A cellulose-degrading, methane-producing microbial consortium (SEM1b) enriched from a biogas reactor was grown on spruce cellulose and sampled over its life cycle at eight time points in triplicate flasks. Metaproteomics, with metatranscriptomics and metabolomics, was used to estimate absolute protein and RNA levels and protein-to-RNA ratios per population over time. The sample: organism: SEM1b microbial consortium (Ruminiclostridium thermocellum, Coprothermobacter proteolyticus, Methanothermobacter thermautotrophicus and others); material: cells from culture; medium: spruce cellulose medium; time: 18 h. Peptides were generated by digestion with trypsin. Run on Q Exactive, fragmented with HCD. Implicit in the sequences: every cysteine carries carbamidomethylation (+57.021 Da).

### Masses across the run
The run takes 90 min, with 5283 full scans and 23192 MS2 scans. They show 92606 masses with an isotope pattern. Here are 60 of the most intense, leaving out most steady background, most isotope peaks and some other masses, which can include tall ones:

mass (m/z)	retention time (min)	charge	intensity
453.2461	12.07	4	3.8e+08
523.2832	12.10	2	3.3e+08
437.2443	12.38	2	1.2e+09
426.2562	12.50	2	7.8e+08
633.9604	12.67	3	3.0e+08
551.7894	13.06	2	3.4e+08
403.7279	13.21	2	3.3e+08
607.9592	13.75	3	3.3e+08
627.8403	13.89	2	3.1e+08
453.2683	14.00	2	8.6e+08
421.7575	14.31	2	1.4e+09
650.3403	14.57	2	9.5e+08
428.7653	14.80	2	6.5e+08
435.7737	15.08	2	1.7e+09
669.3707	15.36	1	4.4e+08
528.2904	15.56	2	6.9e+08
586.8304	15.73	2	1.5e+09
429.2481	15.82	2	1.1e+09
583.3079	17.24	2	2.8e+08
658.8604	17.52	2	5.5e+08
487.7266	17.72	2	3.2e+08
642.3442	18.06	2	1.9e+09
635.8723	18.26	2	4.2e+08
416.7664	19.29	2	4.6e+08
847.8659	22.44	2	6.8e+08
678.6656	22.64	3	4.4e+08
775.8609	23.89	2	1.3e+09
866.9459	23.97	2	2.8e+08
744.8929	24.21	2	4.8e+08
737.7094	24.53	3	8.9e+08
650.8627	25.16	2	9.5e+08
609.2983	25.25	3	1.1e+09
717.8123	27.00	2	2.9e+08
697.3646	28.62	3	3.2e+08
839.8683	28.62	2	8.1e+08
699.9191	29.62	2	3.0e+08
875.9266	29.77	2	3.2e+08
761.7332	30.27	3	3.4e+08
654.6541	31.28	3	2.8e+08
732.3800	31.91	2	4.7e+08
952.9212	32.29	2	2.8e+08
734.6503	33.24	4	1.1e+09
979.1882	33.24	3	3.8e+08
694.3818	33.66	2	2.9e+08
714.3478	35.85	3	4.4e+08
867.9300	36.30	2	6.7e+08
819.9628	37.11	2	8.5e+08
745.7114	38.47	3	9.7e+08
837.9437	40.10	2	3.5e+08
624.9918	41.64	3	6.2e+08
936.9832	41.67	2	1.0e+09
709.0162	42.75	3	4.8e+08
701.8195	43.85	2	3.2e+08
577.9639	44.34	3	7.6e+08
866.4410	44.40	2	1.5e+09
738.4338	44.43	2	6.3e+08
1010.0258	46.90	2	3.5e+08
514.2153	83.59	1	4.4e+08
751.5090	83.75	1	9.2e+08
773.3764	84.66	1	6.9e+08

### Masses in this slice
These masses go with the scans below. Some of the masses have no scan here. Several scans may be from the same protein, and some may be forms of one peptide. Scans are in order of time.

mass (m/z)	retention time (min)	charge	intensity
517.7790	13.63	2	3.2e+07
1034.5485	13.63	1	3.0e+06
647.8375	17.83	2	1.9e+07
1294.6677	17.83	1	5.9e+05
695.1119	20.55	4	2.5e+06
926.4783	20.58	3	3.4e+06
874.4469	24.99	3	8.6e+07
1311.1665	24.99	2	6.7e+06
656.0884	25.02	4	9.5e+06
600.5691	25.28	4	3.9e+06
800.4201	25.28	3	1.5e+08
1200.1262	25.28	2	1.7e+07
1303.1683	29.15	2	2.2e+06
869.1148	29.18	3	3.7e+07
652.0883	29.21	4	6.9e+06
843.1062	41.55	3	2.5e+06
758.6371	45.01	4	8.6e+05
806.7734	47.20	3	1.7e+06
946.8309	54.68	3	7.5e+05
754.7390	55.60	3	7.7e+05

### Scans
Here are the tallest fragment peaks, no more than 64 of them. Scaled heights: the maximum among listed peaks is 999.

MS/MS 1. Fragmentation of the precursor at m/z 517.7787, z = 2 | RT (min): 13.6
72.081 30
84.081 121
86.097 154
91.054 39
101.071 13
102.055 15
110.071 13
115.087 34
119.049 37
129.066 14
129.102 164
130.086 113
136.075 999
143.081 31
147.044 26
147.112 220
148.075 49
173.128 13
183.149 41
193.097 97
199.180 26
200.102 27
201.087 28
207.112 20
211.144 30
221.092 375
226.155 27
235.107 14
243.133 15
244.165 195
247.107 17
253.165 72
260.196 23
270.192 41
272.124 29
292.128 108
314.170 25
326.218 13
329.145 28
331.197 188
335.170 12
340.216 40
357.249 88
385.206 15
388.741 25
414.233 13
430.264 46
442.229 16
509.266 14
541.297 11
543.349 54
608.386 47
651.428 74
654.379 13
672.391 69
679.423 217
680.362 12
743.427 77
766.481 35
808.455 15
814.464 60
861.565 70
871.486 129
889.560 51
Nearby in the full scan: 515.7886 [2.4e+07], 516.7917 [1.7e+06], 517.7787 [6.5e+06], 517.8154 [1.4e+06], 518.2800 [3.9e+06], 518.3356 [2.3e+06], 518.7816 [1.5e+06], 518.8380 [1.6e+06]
Interpretation: YGAAEIVSPK
Match probability: 0.99
Peak identities: 72.081 [imm V], 84.081 [imm K-17], 86.097 [imm L/I], 101.071 [int(GA-28)], 102.055 [imm E], 115.087 [int(AA-28)], 129.066 [int(GA)], 129.102 [y1-18], 130.086 [y1-17], 136.075 [imm Y], 143.081 [int(AA)], 147.112 [y1], 193.097 [a2], 200.102 [int(GAA)], 201.087 [int(AE)], 221.092 [b2], 226.155 [y2-18], 243.133 [int(EI)], 244.165 [y2], 272.124 [int(AAE)], 292.128 [b3], 314.170 [y3-17], 329.145 [int(GAAE)], 331.197 [y3], 385.206 [int(AAEI)], 430.264 [y4], 509.266 [p-17^2], 543.349 [y5], 654.379 [y6-18], 672.391 [y6], 743.427 [y7], 814.464 [y8], 871.486 [y9]

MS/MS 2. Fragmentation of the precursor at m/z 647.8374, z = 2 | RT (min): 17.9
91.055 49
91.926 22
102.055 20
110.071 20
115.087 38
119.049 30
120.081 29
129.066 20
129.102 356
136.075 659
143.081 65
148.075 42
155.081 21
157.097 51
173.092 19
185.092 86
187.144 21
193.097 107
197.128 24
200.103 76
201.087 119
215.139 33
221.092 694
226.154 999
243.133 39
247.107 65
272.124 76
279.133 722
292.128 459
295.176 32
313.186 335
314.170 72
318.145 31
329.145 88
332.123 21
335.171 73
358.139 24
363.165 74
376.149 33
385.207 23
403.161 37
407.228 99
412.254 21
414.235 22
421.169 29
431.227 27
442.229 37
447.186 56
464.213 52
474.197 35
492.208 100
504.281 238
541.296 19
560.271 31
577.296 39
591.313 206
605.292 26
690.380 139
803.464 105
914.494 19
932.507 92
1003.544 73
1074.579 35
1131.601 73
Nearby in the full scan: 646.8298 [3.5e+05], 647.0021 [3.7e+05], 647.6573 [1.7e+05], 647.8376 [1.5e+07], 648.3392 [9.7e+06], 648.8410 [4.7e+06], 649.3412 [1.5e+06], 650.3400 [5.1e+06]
Relative to scan 1, this peptide measures about 260.12 Da heavier. Shared peaks include scan 1's b2 and b3. Shifted by that mass: that scan's y1 to 407.228 (y3 here), y2 to 504.281 (y4 here), y3 to 591.313 (y5 here), y4 to 690.380 (y6 here), y5 to 803.464 (y7 here).
Interpretation: YGAAEIVSPKPY
Match probability: 0.99
Peak identities: 102.055 [imm E], 115.087 [int(AA-28)], 129.066 [int(GA)], 136.075 [imm Y], 143.081 [int(AA)], 157.097 [int(SP-28)], 173.092 [int(AE-28)], 185.092 [int(SP)], 193.097 [a2], 200.103 [int(GAA)], 201.087 [int(AE)], 215.139 [int(EI-28)], 221.092 [b2], 226.154 [int(PK)], 243.133 [int(EI)], 272.124 [int(AAE)], 279.133 [y2], 292.128 [b3], 295.176 [int(SPK-18)], 313.186 [int(SPK)], 314.170 [int(AEI)], 329.145 [int(GAAE)], 335.171 [a4], 363.165 [b4], 385.207 [int(AAEI)], 407.228 [y3], 412.254 [int(VSPK)], 464.213 [a5], 474.197 [b5-18], 492.208 [b5], 504.281 [y4], 577.296 [a6], 591.313 [y5], 605.292 [b6], 690.380 [y6], 803.464 [y7], 914.494 [y8-18], 932.507 [y8], 1003.544 [y9], 1074.579 [y10], 1131.601 [y11]

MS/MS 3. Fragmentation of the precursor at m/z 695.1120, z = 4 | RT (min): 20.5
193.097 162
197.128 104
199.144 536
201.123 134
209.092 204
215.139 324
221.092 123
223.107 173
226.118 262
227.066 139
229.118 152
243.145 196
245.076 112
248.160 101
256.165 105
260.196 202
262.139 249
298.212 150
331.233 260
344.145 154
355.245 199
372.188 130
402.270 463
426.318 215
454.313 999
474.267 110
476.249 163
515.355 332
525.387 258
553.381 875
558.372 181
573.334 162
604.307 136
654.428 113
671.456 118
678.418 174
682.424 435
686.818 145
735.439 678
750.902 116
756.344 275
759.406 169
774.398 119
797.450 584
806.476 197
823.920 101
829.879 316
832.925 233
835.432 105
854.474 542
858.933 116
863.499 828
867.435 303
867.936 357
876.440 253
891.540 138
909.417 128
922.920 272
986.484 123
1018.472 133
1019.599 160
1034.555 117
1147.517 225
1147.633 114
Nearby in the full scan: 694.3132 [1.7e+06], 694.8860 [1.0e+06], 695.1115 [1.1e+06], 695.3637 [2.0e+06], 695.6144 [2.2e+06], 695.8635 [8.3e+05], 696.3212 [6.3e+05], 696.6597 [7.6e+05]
Interpretation: RVVVVEDGPTLTHGGM[+15.9949]SYGAGYIAAIK
Match probability: 0.99
Peak identities: 193.097 [int(YG-28)], 197.128 [int(TL-18)], 199.144 [int(VV)], 201.123 [int(VE-28)], 215.139 [int(TL)], 221.092 [int(YG)], 227.066 [int(ED-18)], 229.118 [int(VE)], 245.076 [int(ED)], 256.165 [int(IAA)], 260.196 [y2], 298.212 [int(VVV)], 331.233 [y3], 344.145 [int(VED)], 355.245 [b3], 402.270 [y4], 426.318 [a4], 454.313 [b4], 515.355 [y5], 525.387 [a5], 553.381 [b5], 654.428 [a6], 678.418 [y6], 682.424 [b6], 735.439 [y7], 759.406 [b15^2], 797.450 [b7], 806.476 [y8], 823.920 [b16-18^2], 832.925 [b16^2], 854.474 [b8], 863.499 [y9], 867.435 [b17-18^2], 867.936 [b17-18^2+i], 876.440 [b17^2], 986.484 [b19^2], 1034.555 [b10-18]

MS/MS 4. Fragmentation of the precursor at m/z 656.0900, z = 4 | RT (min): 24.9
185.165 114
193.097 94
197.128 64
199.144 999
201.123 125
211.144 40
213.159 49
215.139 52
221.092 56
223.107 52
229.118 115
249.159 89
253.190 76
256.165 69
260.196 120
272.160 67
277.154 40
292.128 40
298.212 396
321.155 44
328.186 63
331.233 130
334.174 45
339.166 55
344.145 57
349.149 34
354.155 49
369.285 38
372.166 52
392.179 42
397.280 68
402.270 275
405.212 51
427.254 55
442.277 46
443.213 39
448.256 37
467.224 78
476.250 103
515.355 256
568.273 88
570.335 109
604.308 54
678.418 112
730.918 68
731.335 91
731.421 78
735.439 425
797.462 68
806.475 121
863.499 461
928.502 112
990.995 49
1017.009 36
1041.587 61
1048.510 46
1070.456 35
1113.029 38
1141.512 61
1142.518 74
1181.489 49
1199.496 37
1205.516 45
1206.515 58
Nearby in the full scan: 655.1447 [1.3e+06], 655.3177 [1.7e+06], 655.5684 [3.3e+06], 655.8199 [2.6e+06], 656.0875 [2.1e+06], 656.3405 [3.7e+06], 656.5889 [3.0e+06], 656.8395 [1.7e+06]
Against scan 3, this peptide measures about 156.09 Da lighter. The peaks in common include scan 3's y2, y3, y4, y5, y6, y7, y8 and y9.
Interpretation: VVVVEDGPTLTHGGM[+15.9949]SYGAGYIAAIK
Match probability: 0.99
Peak identities: 193.097 [int(YG-28)], 197.128 [int(TL-18)], 199.144 [b2], 201.123 [int(VE-28)], 215.139 [int(TL)], 221.092 [int(YG)], 229.118 [int(VE)], 249.159 [int(YI-28)], 256.165 [int(IAA)], 260.196 [y2], 277.154 [int(YI)], 292.128 [int(YGA)], 298.212 [b3], 328.186 [int(VVE)], 331.233 [y3], 334.174 [int(GYI)], 344.145 [int(VED)], 349.149 [int(YGAG)], 369.285 [a4], 397.280 [b4], 402.270 [y4], 405.212 [int(AGYI)], 427.254 [int(VVVE)], 443.213 [int(VVED)], 515.355 [y5], 678.418 [y6], 735.439 [y7], 806.475 [y8], 863.499 [y9], 990.995 [y20^2], 1048.510 [y21^2], 1113.029 [y22^2]

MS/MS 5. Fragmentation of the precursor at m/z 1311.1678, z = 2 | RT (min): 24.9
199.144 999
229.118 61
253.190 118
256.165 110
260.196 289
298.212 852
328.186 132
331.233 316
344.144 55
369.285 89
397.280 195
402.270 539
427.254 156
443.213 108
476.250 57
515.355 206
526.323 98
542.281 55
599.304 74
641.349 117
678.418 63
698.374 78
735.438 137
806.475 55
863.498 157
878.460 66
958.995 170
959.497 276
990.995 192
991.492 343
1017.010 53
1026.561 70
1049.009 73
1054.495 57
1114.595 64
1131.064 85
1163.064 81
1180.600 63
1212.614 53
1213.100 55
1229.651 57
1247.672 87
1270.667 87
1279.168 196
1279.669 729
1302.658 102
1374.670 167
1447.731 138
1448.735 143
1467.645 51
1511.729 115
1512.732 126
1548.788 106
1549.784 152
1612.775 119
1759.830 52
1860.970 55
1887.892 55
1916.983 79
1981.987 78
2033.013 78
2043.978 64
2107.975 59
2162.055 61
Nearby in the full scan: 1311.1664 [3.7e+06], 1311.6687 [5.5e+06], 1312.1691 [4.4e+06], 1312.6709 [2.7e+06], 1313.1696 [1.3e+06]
The same neutral mass as scan 4, in a different charge state and at about the same time. Shared peaks include that scan's y3, y4, y5, y6, y7, y8, y9 and y20^2.
Interpretation: VVVVEDGPTLTHGGM[+15.9949]SYGAGYIAAIK
Match probability: 0.99
Peak identities: 199.144 [b2], 229.118 [int(VE)], 256.165 [int(IAA)], 260.196 [y2], 298.212 [b3], 328.186 [int(VVE)], 331.233 [y3], 344.144 [int(VED)], 369.285 [a4], 397.280 [b4], 402.270 [y4], 427.254 [int(VVVE)], 443.213 [int(VVED)], 515.355 [y5], 526.323 [b5], 641.349 [b6], 678.418 [y6], 698.374 [b7], 735.438 [y7], 806.475 [y8], 863.498 [y9], 878.460 [b9-18], 958.995 [y20-64^2], 959.497 [y20-64^2+i], 990.995 [y20^2], 991.492 [y20^2+i], 1026.561 [y10], 1229.651 [b12-18], 1247.672 [b12], 1279.168 [p-64^2], 1302.658 [p-17^2], 1374.670 [y14], 1447.731 [y15-64], 1448.735 [y15-64+i], 1511.729 [y15], 1512.732 [y15+i], 1612.775 [y16], 1916.983 [y20-64]

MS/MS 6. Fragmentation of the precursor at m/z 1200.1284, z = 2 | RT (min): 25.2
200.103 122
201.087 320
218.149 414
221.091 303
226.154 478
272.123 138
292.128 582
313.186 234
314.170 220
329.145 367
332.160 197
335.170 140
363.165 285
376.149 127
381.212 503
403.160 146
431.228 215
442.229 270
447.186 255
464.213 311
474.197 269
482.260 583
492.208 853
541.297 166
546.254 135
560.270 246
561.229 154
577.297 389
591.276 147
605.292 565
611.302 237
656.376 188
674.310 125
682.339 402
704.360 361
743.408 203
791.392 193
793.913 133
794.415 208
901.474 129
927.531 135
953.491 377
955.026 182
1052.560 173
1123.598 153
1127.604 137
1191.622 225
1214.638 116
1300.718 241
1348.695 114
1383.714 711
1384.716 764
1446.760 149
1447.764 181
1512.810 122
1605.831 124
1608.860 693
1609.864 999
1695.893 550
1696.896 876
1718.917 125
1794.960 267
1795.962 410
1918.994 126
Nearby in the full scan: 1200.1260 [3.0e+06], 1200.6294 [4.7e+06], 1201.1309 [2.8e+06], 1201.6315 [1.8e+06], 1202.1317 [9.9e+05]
Relative to scan 2, this peptide measures about 1104.58 Da heavier. Recurring here: scan 2's b2, b3, b4, b5 and b6. Shifted by that mass: scan 2's y2 to 1383.714 (y13 here), y4 to 1608.860 (y15 here), y5 to 1695.893 (y16 here), y6 to 1794.960 (y17 here).
Interpretation: YGAAEIVSPKPYAVGTIAETYAK
Match probability: 0.99
Peak identities: 200.103 [int(GAA)], 201.087 [int(AE)], 218.149 [y2], 221.091 [b2], 226.154 [int(PK)], 272.123 [int(AAE)], 292.128 [b3], 313.186 [int(SPK)], 314.170 [int(AEI)], 329.145 [int(GAAE)], 332.160 [int(PYA)], 335.170 [a4], 363.165 [b4], 381.212 [y3], 431.228 [int(PYAV)], 464.213 [a5], 474.197 [b5-18], 482.260 [y4], 492.208 [b5], 577.297 [a6], 605.292 [b6], 611.302 [y5], 656.376 [int(PKPYAV)], 682.339 [y6], 704.360 [b7], 791.392 [b8], 793.913 [b16-18^2], 794.415 [b16-18^2+i], 953.491 [y9], 1052.560 [y10], 1123.598 [y11], 1191.622 [p-17^2], 1383.714 [y13], 1384.716 [y13+i], 1446.760 [b14], 1447.764 [b14+i], 1608.860 [y15], 1609.864 [y15+i], 1695.893 [y16], 1696.896 [y16+i], 1794.960 [y17], 1795.962 [y17+i]

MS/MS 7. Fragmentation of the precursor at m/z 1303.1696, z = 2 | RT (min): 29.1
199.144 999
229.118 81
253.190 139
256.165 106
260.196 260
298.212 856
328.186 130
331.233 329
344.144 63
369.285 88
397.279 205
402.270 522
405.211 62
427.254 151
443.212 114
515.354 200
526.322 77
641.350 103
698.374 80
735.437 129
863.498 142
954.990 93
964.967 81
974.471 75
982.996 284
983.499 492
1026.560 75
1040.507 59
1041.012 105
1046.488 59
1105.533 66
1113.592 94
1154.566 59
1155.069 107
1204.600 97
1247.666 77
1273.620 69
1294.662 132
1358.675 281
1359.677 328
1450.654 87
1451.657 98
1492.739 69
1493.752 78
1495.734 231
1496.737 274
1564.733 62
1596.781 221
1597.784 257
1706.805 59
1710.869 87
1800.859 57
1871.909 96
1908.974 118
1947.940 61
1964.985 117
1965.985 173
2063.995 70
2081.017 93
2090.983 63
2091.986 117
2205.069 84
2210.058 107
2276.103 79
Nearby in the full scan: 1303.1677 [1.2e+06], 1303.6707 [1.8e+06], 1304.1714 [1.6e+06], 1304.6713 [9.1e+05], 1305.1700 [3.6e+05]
Against scan 5, the neutral mass is about 16.00 Da lighter. The peaks in common include scan 5's b12, y2, y3, y4, y5, y7, y9 and y10. Shifted by that mass, divided by the ion's charge: scan 5's y14 to 1358.675, y15 to 1495.734, y16 to 1596.781, y20^2 to 982.996.
Interpretation: VVVVEDGPTLTHGGMSYGAGYIAAIK
Match probability: 0.99
Peak identities: 199.144 [b2], 229.118 [int(VE)], 256.165 [int(IAA)], 260.196 [y2], 298.212 [b3], 328.186 [int(VVE)], 331.233 [y3], 344.144 [int(VED)], 369.285 [a4], 397.279 [b4], 402.270 [y4], 405.211 [int(AGYI)], 427.254 [int(VVVE)], 443.212 [int(VVED)], 515.354 [y5], 526.322 [b5], 641.350 [b6], 698.374 [b7], 735.437 [y7], 863.498 [y9], 982.996 [y20^2], 983.499 [y20^2+i], 1026.560 [y10], 1040.507 [y21^2], 1041.012 [y21^2+i], 1113.592 [y11], 1154.566 [y23^2], 1155.069 [y23^2+i], 1247.666 [b12], 1294.662 [p-17^2], 1358.675 [y14], 1359.677 [y14+i], 1492.739 [b15], 1493.752 [b15+i], 1495.734 [y15], 1496.737 [y15+i], 1596.781 [y16], 1597.784 [y16+i], 1964.985 [y20], 1965.985 [y20+i], 2090.983 [b21], 2091.986 [b21+i]

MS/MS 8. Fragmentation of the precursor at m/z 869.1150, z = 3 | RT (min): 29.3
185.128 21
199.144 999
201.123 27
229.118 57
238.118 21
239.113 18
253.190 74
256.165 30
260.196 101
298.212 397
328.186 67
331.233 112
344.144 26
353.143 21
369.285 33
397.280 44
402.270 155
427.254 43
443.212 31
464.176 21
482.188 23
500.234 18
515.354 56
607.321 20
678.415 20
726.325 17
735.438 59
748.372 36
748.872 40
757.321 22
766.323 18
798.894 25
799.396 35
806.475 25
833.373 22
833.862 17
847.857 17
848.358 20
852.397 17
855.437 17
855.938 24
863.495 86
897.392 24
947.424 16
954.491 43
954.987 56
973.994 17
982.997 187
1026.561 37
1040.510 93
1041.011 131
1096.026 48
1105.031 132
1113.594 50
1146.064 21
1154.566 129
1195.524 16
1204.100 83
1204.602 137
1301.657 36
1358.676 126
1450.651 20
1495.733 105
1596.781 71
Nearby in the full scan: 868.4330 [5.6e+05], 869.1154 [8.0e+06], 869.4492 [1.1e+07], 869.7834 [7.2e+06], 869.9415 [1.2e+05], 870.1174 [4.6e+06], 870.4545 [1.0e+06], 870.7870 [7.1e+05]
Same neutral mass as scan 7, in a different charge state and at about the same time. Recurring here: that scan's y10, y11, y14, y15, y16, y20^2, y21^2 and y23^2.
Interpretation: VVVVEDGPTLTHGGMSYGAGYIAAIK
Match probability: 0.99
Peak identities: 185.128 [int(IA)], 199.144 [b2], 201.123 [int(VE-28)], 229.118 [int(VE)], 239.113 [int(TH)], 256.165 [int(IAA)], 260.196 [y2], 298.212 [b3], 328.186 [int(VVE)], 331.233 [y3], 344.144 [int(VED)], 369.285 [a4], 397.280 [b4], 402.270 [y4], 427.254 [int(VVVE)], 443.212 [int(VVED)], 515.354 [y5], 607.321 [int(PTLTHG)], 678.415 [y6], 735.438 [y7], 748.372 [y15^2], 748.872 [y15^2+i], 798.894 [y16^2], 799.396 [y16^2+i], 806.475 [y8], 855.437 [y17^2], 855.938 [y17^2+i], 863.495 [y9], 954.491 [y19^2], 954.987 [y19^2+i], 973.994 [y20-18^2], 982.997 [y20^2], 1026.561 [y10], 1040.510 [y21^2], 1041.011 [y21^2+i], 1096.026 [y22-18^2], 1105.031 [y22^2], 1113.594 [y11], 1154.566 [y23^2], 1204.100 [y24^2], 1204.602 [y24^2+i], 1301.657 [y13], 1358.676 [y14], 1495.733 [y15], 1596.781 [y16]

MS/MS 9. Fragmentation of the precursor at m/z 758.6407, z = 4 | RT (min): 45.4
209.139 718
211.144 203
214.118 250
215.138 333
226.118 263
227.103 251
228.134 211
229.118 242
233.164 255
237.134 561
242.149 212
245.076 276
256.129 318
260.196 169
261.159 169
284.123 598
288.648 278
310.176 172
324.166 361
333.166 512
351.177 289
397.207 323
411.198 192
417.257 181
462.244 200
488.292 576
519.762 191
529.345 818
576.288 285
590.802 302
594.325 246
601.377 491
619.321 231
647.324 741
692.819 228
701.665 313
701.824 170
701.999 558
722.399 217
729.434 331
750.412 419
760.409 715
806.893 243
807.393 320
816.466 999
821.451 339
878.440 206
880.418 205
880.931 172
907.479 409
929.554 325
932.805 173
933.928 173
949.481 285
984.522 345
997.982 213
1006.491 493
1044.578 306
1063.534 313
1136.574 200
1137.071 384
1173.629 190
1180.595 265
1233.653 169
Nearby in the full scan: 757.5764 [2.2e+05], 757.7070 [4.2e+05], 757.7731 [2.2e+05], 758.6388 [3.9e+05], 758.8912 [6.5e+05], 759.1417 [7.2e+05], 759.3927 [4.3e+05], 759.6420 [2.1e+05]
Interpretation: HVNPQAIFIDAASPLFVEDISQIANKR plus a potassium ion in place of a proton (+37.956 Da), site not determined
Match probability: 0.90
Peak identities: 209.139 [a2], 211.144 [int(PL)], 214.118 [int(VN)], 226.118 [int(PQ)], 229.118 [int(VE)], 233.164 [int(IF-28)], 237.134 [b2], 242.149 [int(QI)], 245.076 [int(ED)], 256.129 [int(ASP)], 261.159 [int(IF)], 288.648 [b5^2], 324.166 [b6^2], 333.166 [b3-18], 351.177 [b3], 411.198 [int(NPQA)], 417.257 [y3], 488.292 [y4], 576.288 [b5], 601.377 [y5], 647.324 [b6], 692.819 [b13-18^2], 701.824 [b13^2], 729.434 [y6], 760.409 [b7], 806.893 [b15^2], 807.393 [b15^2+i], 816.466 [y7], 907.479 [b8], 929.554 [y8], 997.982 [y18-17^2], 1006.491 [y18^2], 1044.578 [y9], 1136.574 [y20^2], 1137.071 [y20^2+i], 1173.629 [y10]

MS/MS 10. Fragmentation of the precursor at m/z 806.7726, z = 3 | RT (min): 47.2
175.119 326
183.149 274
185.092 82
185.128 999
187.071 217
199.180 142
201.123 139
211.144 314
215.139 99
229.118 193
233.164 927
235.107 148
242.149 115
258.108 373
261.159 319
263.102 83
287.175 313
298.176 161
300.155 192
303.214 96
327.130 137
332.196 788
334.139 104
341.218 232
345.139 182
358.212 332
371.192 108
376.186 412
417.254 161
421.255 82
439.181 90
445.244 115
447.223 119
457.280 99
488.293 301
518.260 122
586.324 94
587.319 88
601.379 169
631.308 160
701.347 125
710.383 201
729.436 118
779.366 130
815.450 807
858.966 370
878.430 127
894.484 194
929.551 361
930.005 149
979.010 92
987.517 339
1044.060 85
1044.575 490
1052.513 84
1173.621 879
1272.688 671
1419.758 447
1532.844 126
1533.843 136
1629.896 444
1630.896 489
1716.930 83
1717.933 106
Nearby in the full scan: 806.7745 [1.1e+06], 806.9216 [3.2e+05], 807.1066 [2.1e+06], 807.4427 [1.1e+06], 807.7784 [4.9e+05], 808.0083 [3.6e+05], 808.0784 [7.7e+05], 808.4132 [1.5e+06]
Against scan 9, the neutral mass is about 613.24 Da lighter. Shared peaks include scan 9's y3, y4, y5, y6, y8, y9 and y10.
Interpretation: AIFIDAASPLFVEDISQIANKR
Match probability: 0.99
Peak identities: 175.119 [y1], 183.149 [int(PL-28)], 185.092 [int(SP)], 185.128 [b2], 187.071 [int(DA)], 201.123 [int(IS)], 211.144 [int(PL)], 229.118 [int(ID)], 233.164 [int(IF-28)], 242.149 [int(QI)], 258.108 [int(DAA)], 261.159 [int(IF)], 298.176 [int(SPL)], 300.155 [int(IDA)], 303.214 [y2], 332.196 [b3], 345.139 [int(DAAS)], 358.212 [int(PLF)], 371.192 [int(IDAA)], 376.186 [int(FID)], 417.254 [y3], 445.244 [int(SPLF)], 447.223 [int(FIDA)], 457.280 [int(PLFV)], 488.293 [y4], 586.324 [int(PLFVE)], 587.319 [y10^2], 601.379 [y5], 701.347 [int(PLFVED)], 710.383 [y12^2], 729.436 [y6], 815.450 [y14^2], 858.966 [y15^2], 894.484 [y16^2], 929.551 [y8], 930.005 [y17^2], 979.010 [y18-17^2], 987.517 [y18^2], 1044.060 [y19^2], 1044.575 [y9], 1173.621 [y10], 1272.688 [y11], 1419.758 [y12], 1532.844 [y13], 1533.843 [y13+i], 1629.896 [y14], 1630.896 [y14+i], 1716.930 [y15], 1717.933 [y15+i]

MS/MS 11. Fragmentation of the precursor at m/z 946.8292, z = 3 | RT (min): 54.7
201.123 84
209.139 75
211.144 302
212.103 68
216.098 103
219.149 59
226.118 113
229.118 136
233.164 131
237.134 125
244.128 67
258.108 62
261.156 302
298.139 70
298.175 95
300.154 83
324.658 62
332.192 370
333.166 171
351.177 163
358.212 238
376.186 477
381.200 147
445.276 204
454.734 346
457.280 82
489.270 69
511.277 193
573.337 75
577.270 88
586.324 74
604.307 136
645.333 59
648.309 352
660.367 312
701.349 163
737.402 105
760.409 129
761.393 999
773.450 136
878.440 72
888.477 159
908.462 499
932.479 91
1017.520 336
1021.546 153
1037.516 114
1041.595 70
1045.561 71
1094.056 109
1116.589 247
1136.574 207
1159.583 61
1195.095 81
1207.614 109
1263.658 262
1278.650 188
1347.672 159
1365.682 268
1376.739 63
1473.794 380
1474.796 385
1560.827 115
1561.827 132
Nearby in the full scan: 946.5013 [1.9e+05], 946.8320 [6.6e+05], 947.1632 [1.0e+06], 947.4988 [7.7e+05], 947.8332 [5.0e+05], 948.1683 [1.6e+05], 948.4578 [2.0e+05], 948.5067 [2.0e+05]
Interpretation: HVNPQ[+0.9840]AIFIDAASPLFVEDISQIANK
Match probability: 0.95
Peak identities: 201.123 [int(IS)], 209.139 [a2], 211.144 [int(PL)], 212.103 [int(NP)], 216.098 [int(SQ)], 229.118 [int(ID)], 237.134 [b2], 244.128 [y2-17], 258.108 [int(DAA)], 261.156 [y2], 298.139 [int(PQ[+0.9840]A)], 298.175 [int(SPL)], 300.154 [int(IDA)], 324.658 [b6^2], 332.192 [y3], 333.166 [b3-18], 351.177 [b3], 358.212 [int(PLF)], 376.186 [int(FID)], 381.200 [b7^2], 445.276 [y4], 454.734 [b8^2], 457.280 [int(PLFV)], 489.270 [int(IFID)], 511.277 [b9^2], 573.337 [y5], 577.270 [b5], 586.324 [int(PLFVE)], 604.307 [b11^2], 648.309 [b6], 660.367 [y6], 701.349 [int(PLFVED)], 737.402 [y13^2], 761.393 [b7], 773.450 [y7], 888.477 [y8], 908.462 [b8], 1017.520 [y9], 1021.546 [b9], 1116.589 [y10], 1136.574 [b10], 1207.614 [b11], 1263.658 [y11], 1278.650 [b12], 1347.672 [b13-18], 1365.682 [b13], 1376.739 [y12], 1473.794 [y13], 1474.796 [y13+i], 1560.827 [y14], 1561.827 [y14+i]

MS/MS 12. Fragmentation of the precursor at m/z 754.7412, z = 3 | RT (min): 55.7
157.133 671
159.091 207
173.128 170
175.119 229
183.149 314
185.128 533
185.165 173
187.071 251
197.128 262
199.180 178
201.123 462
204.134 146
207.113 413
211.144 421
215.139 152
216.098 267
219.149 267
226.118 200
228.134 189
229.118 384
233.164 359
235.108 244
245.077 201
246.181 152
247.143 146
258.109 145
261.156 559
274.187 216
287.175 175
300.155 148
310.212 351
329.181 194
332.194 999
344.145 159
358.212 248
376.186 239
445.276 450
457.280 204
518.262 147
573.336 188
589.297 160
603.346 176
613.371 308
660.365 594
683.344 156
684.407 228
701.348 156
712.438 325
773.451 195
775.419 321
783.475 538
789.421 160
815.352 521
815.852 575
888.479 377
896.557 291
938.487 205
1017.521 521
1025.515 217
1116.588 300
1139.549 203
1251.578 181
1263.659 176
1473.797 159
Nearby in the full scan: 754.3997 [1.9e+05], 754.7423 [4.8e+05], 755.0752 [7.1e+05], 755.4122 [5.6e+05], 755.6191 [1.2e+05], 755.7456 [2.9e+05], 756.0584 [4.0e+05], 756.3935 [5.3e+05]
Relative to scan 10, the neutral mass is about 156.09 Da lighter. The peaks in common include scan 10's b2 and b3. Shifted by that mass: scan 10's y3 to 261.156 (y2 here), y6 to 573.336 (y5 here), y8 to 773.451 (y7 here), y9 to 888.479 (y8 here), y10 to 1017.521 (y9 here).
Interpretation: AIFIDAASPLFVEDISQIANK
Match probability: 0.99
Peak identities: 157.133 [a2], 185.128 [b2], 258.109 [int(DAA)], 261.156 [y2], 287.175 [y5^2], 300.155 [int(IDA)], 329.181 [int(ISQ)], 332.194 [b3], 344.145 [int(VED)], 358.212 [int(PLF)], 376.186 [int(FID)], 445.276 [b4], 457.280 [int(PLFV)], 573.336 [y5], 660.365 [y6], 701.348 [int(PLFVED)], 773.451 [y7], 789.421 [b8], 888.479 [y8], 1017.521 [y9], 1116.588 [y10], 1263.659 [y11], 1473.797 [y13]

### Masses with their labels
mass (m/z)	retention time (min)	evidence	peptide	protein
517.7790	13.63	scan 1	YGAAEIVSPK	CobW/HypB/UreG nucleotide-binding domain-containing protein (B5Y9F3)
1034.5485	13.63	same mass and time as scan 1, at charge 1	YGAAEIVSPK	CobW/HypB/UreG nucleotide-binding domain-containing protein (B5Y9F3)
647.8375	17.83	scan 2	YGAAEIVSPKPY	CobW/HypB/UreG nucleotide-binding domain-containing protein (B5Y9F3)
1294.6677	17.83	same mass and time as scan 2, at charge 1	YGAAEIVSPKPY	CobW/HypB/UreG nucleotide-binding domain-containing protein (B5Y9F3)
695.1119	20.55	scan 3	RVVVVEDGPTLTHGGM[+15.9949]SYGAGYIAAIK	CobW/HypB/UreG nucleotide-binding domain-containing protein (B5Y9F3)
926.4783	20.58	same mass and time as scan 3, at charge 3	RVVVVEDGPTLTHGGM[+15.9949]SYGAGYIAAIK	CobW/HypB/UreG nucleotide-binding domain-containing protein (B5Y9F3)
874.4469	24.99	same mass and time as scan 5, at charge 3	VVVVEDGPTLTHGGM[+15.9949]SYGAGYIAAIK	CobW/HypB/UreG nucleotide-binding domain-containing protein (B5Y9F3)
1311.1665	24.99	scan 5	VVVVEDGPTLTHGGM[+15.9949]SYGAGYIAAIK	CobW/HypB/UreG nucleotide-binding domain-containing protein (B5Y9F3)
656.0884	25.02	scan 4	VVVVEDGPTLTHGGM[+15.9949]SYGAGYIAAIK	CobW/HypB/UreG nucleotide-binding domain-containing protein (B5Y9F3)
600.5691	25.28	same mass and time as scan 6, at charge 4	YGAAEIVSPKPYAVGTIAETYAK	CobW/HypB/UreG nucleotide-binding domain-containing protein (B5Y9F3)
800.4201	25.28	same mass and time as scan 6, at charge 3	YGAAEIVSPKPYAVGTIAETYAK	CobW/HypB/UreG nucleotide-binding domain-containing protein (B5Y9F3)
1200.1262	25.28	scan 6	YGAAEIVSPKPYAVGTIAETYAK	CobW/HypB/UreG nucleotide-binding domain-containing protein (B5Y9F3)
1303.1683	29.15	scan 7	VVVVEDGPTLTHGGMSYGAGYIAAIK	CobW/HypB/UreG nucleotide-binding domain-containing protein (B5Y9F3)
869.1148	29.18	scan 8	VVVVEDGPTLTHGGMSYGAGYIAAIK	CobW/HypB/UreG nucleotide-binding domain-containing protein (B5Y9F3)
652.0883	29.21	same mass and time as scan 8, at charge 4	VVVVEDGPTLTHGGMSYGAGYIAAIK	CobW/HypB/UreG nucleotide-binding domain-containing protein (B5Y9F3)
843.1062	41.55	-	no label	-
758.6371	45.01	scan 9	HVNPQAIFIDAASPLFVEDISQIANKR + a potassium ion in place of a proton (+37.956 Da) (site open)	CobW/HypB/UreG nucleotide-binding domain-containing protein (B5Y9F3)
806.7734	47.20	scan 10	AIFIDAASPLFVEDISQIANKR	CobW/HypB/UreG nucleotide-binding domain-containing protein (B5Y9F3)
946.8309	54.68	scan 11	HVNPQ[+0.9840]AIFIDAASPLFVEDISQIANK	CobW/HypB/UreG nucleotide-binding domain-containing protein (B5Y9F3)
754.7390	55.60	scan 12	AIFIDAASPLFVEDISQIANK	CobW/HypB/UreG nucleotide-binding domain-containing protein (B5Y9F3)

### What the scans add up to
- Scans 1, 2, 3, 4, 5, 6, 7, 8, 9, 10, 11 and 12: 9 peptides of CobW/HypB/UreG nucleotide-binding domain-containing protein (COPRO5265_1089, B5Y9F3, Coprothermobacter proteolyticus). These scans cover residues 287-362 of its 438 residues.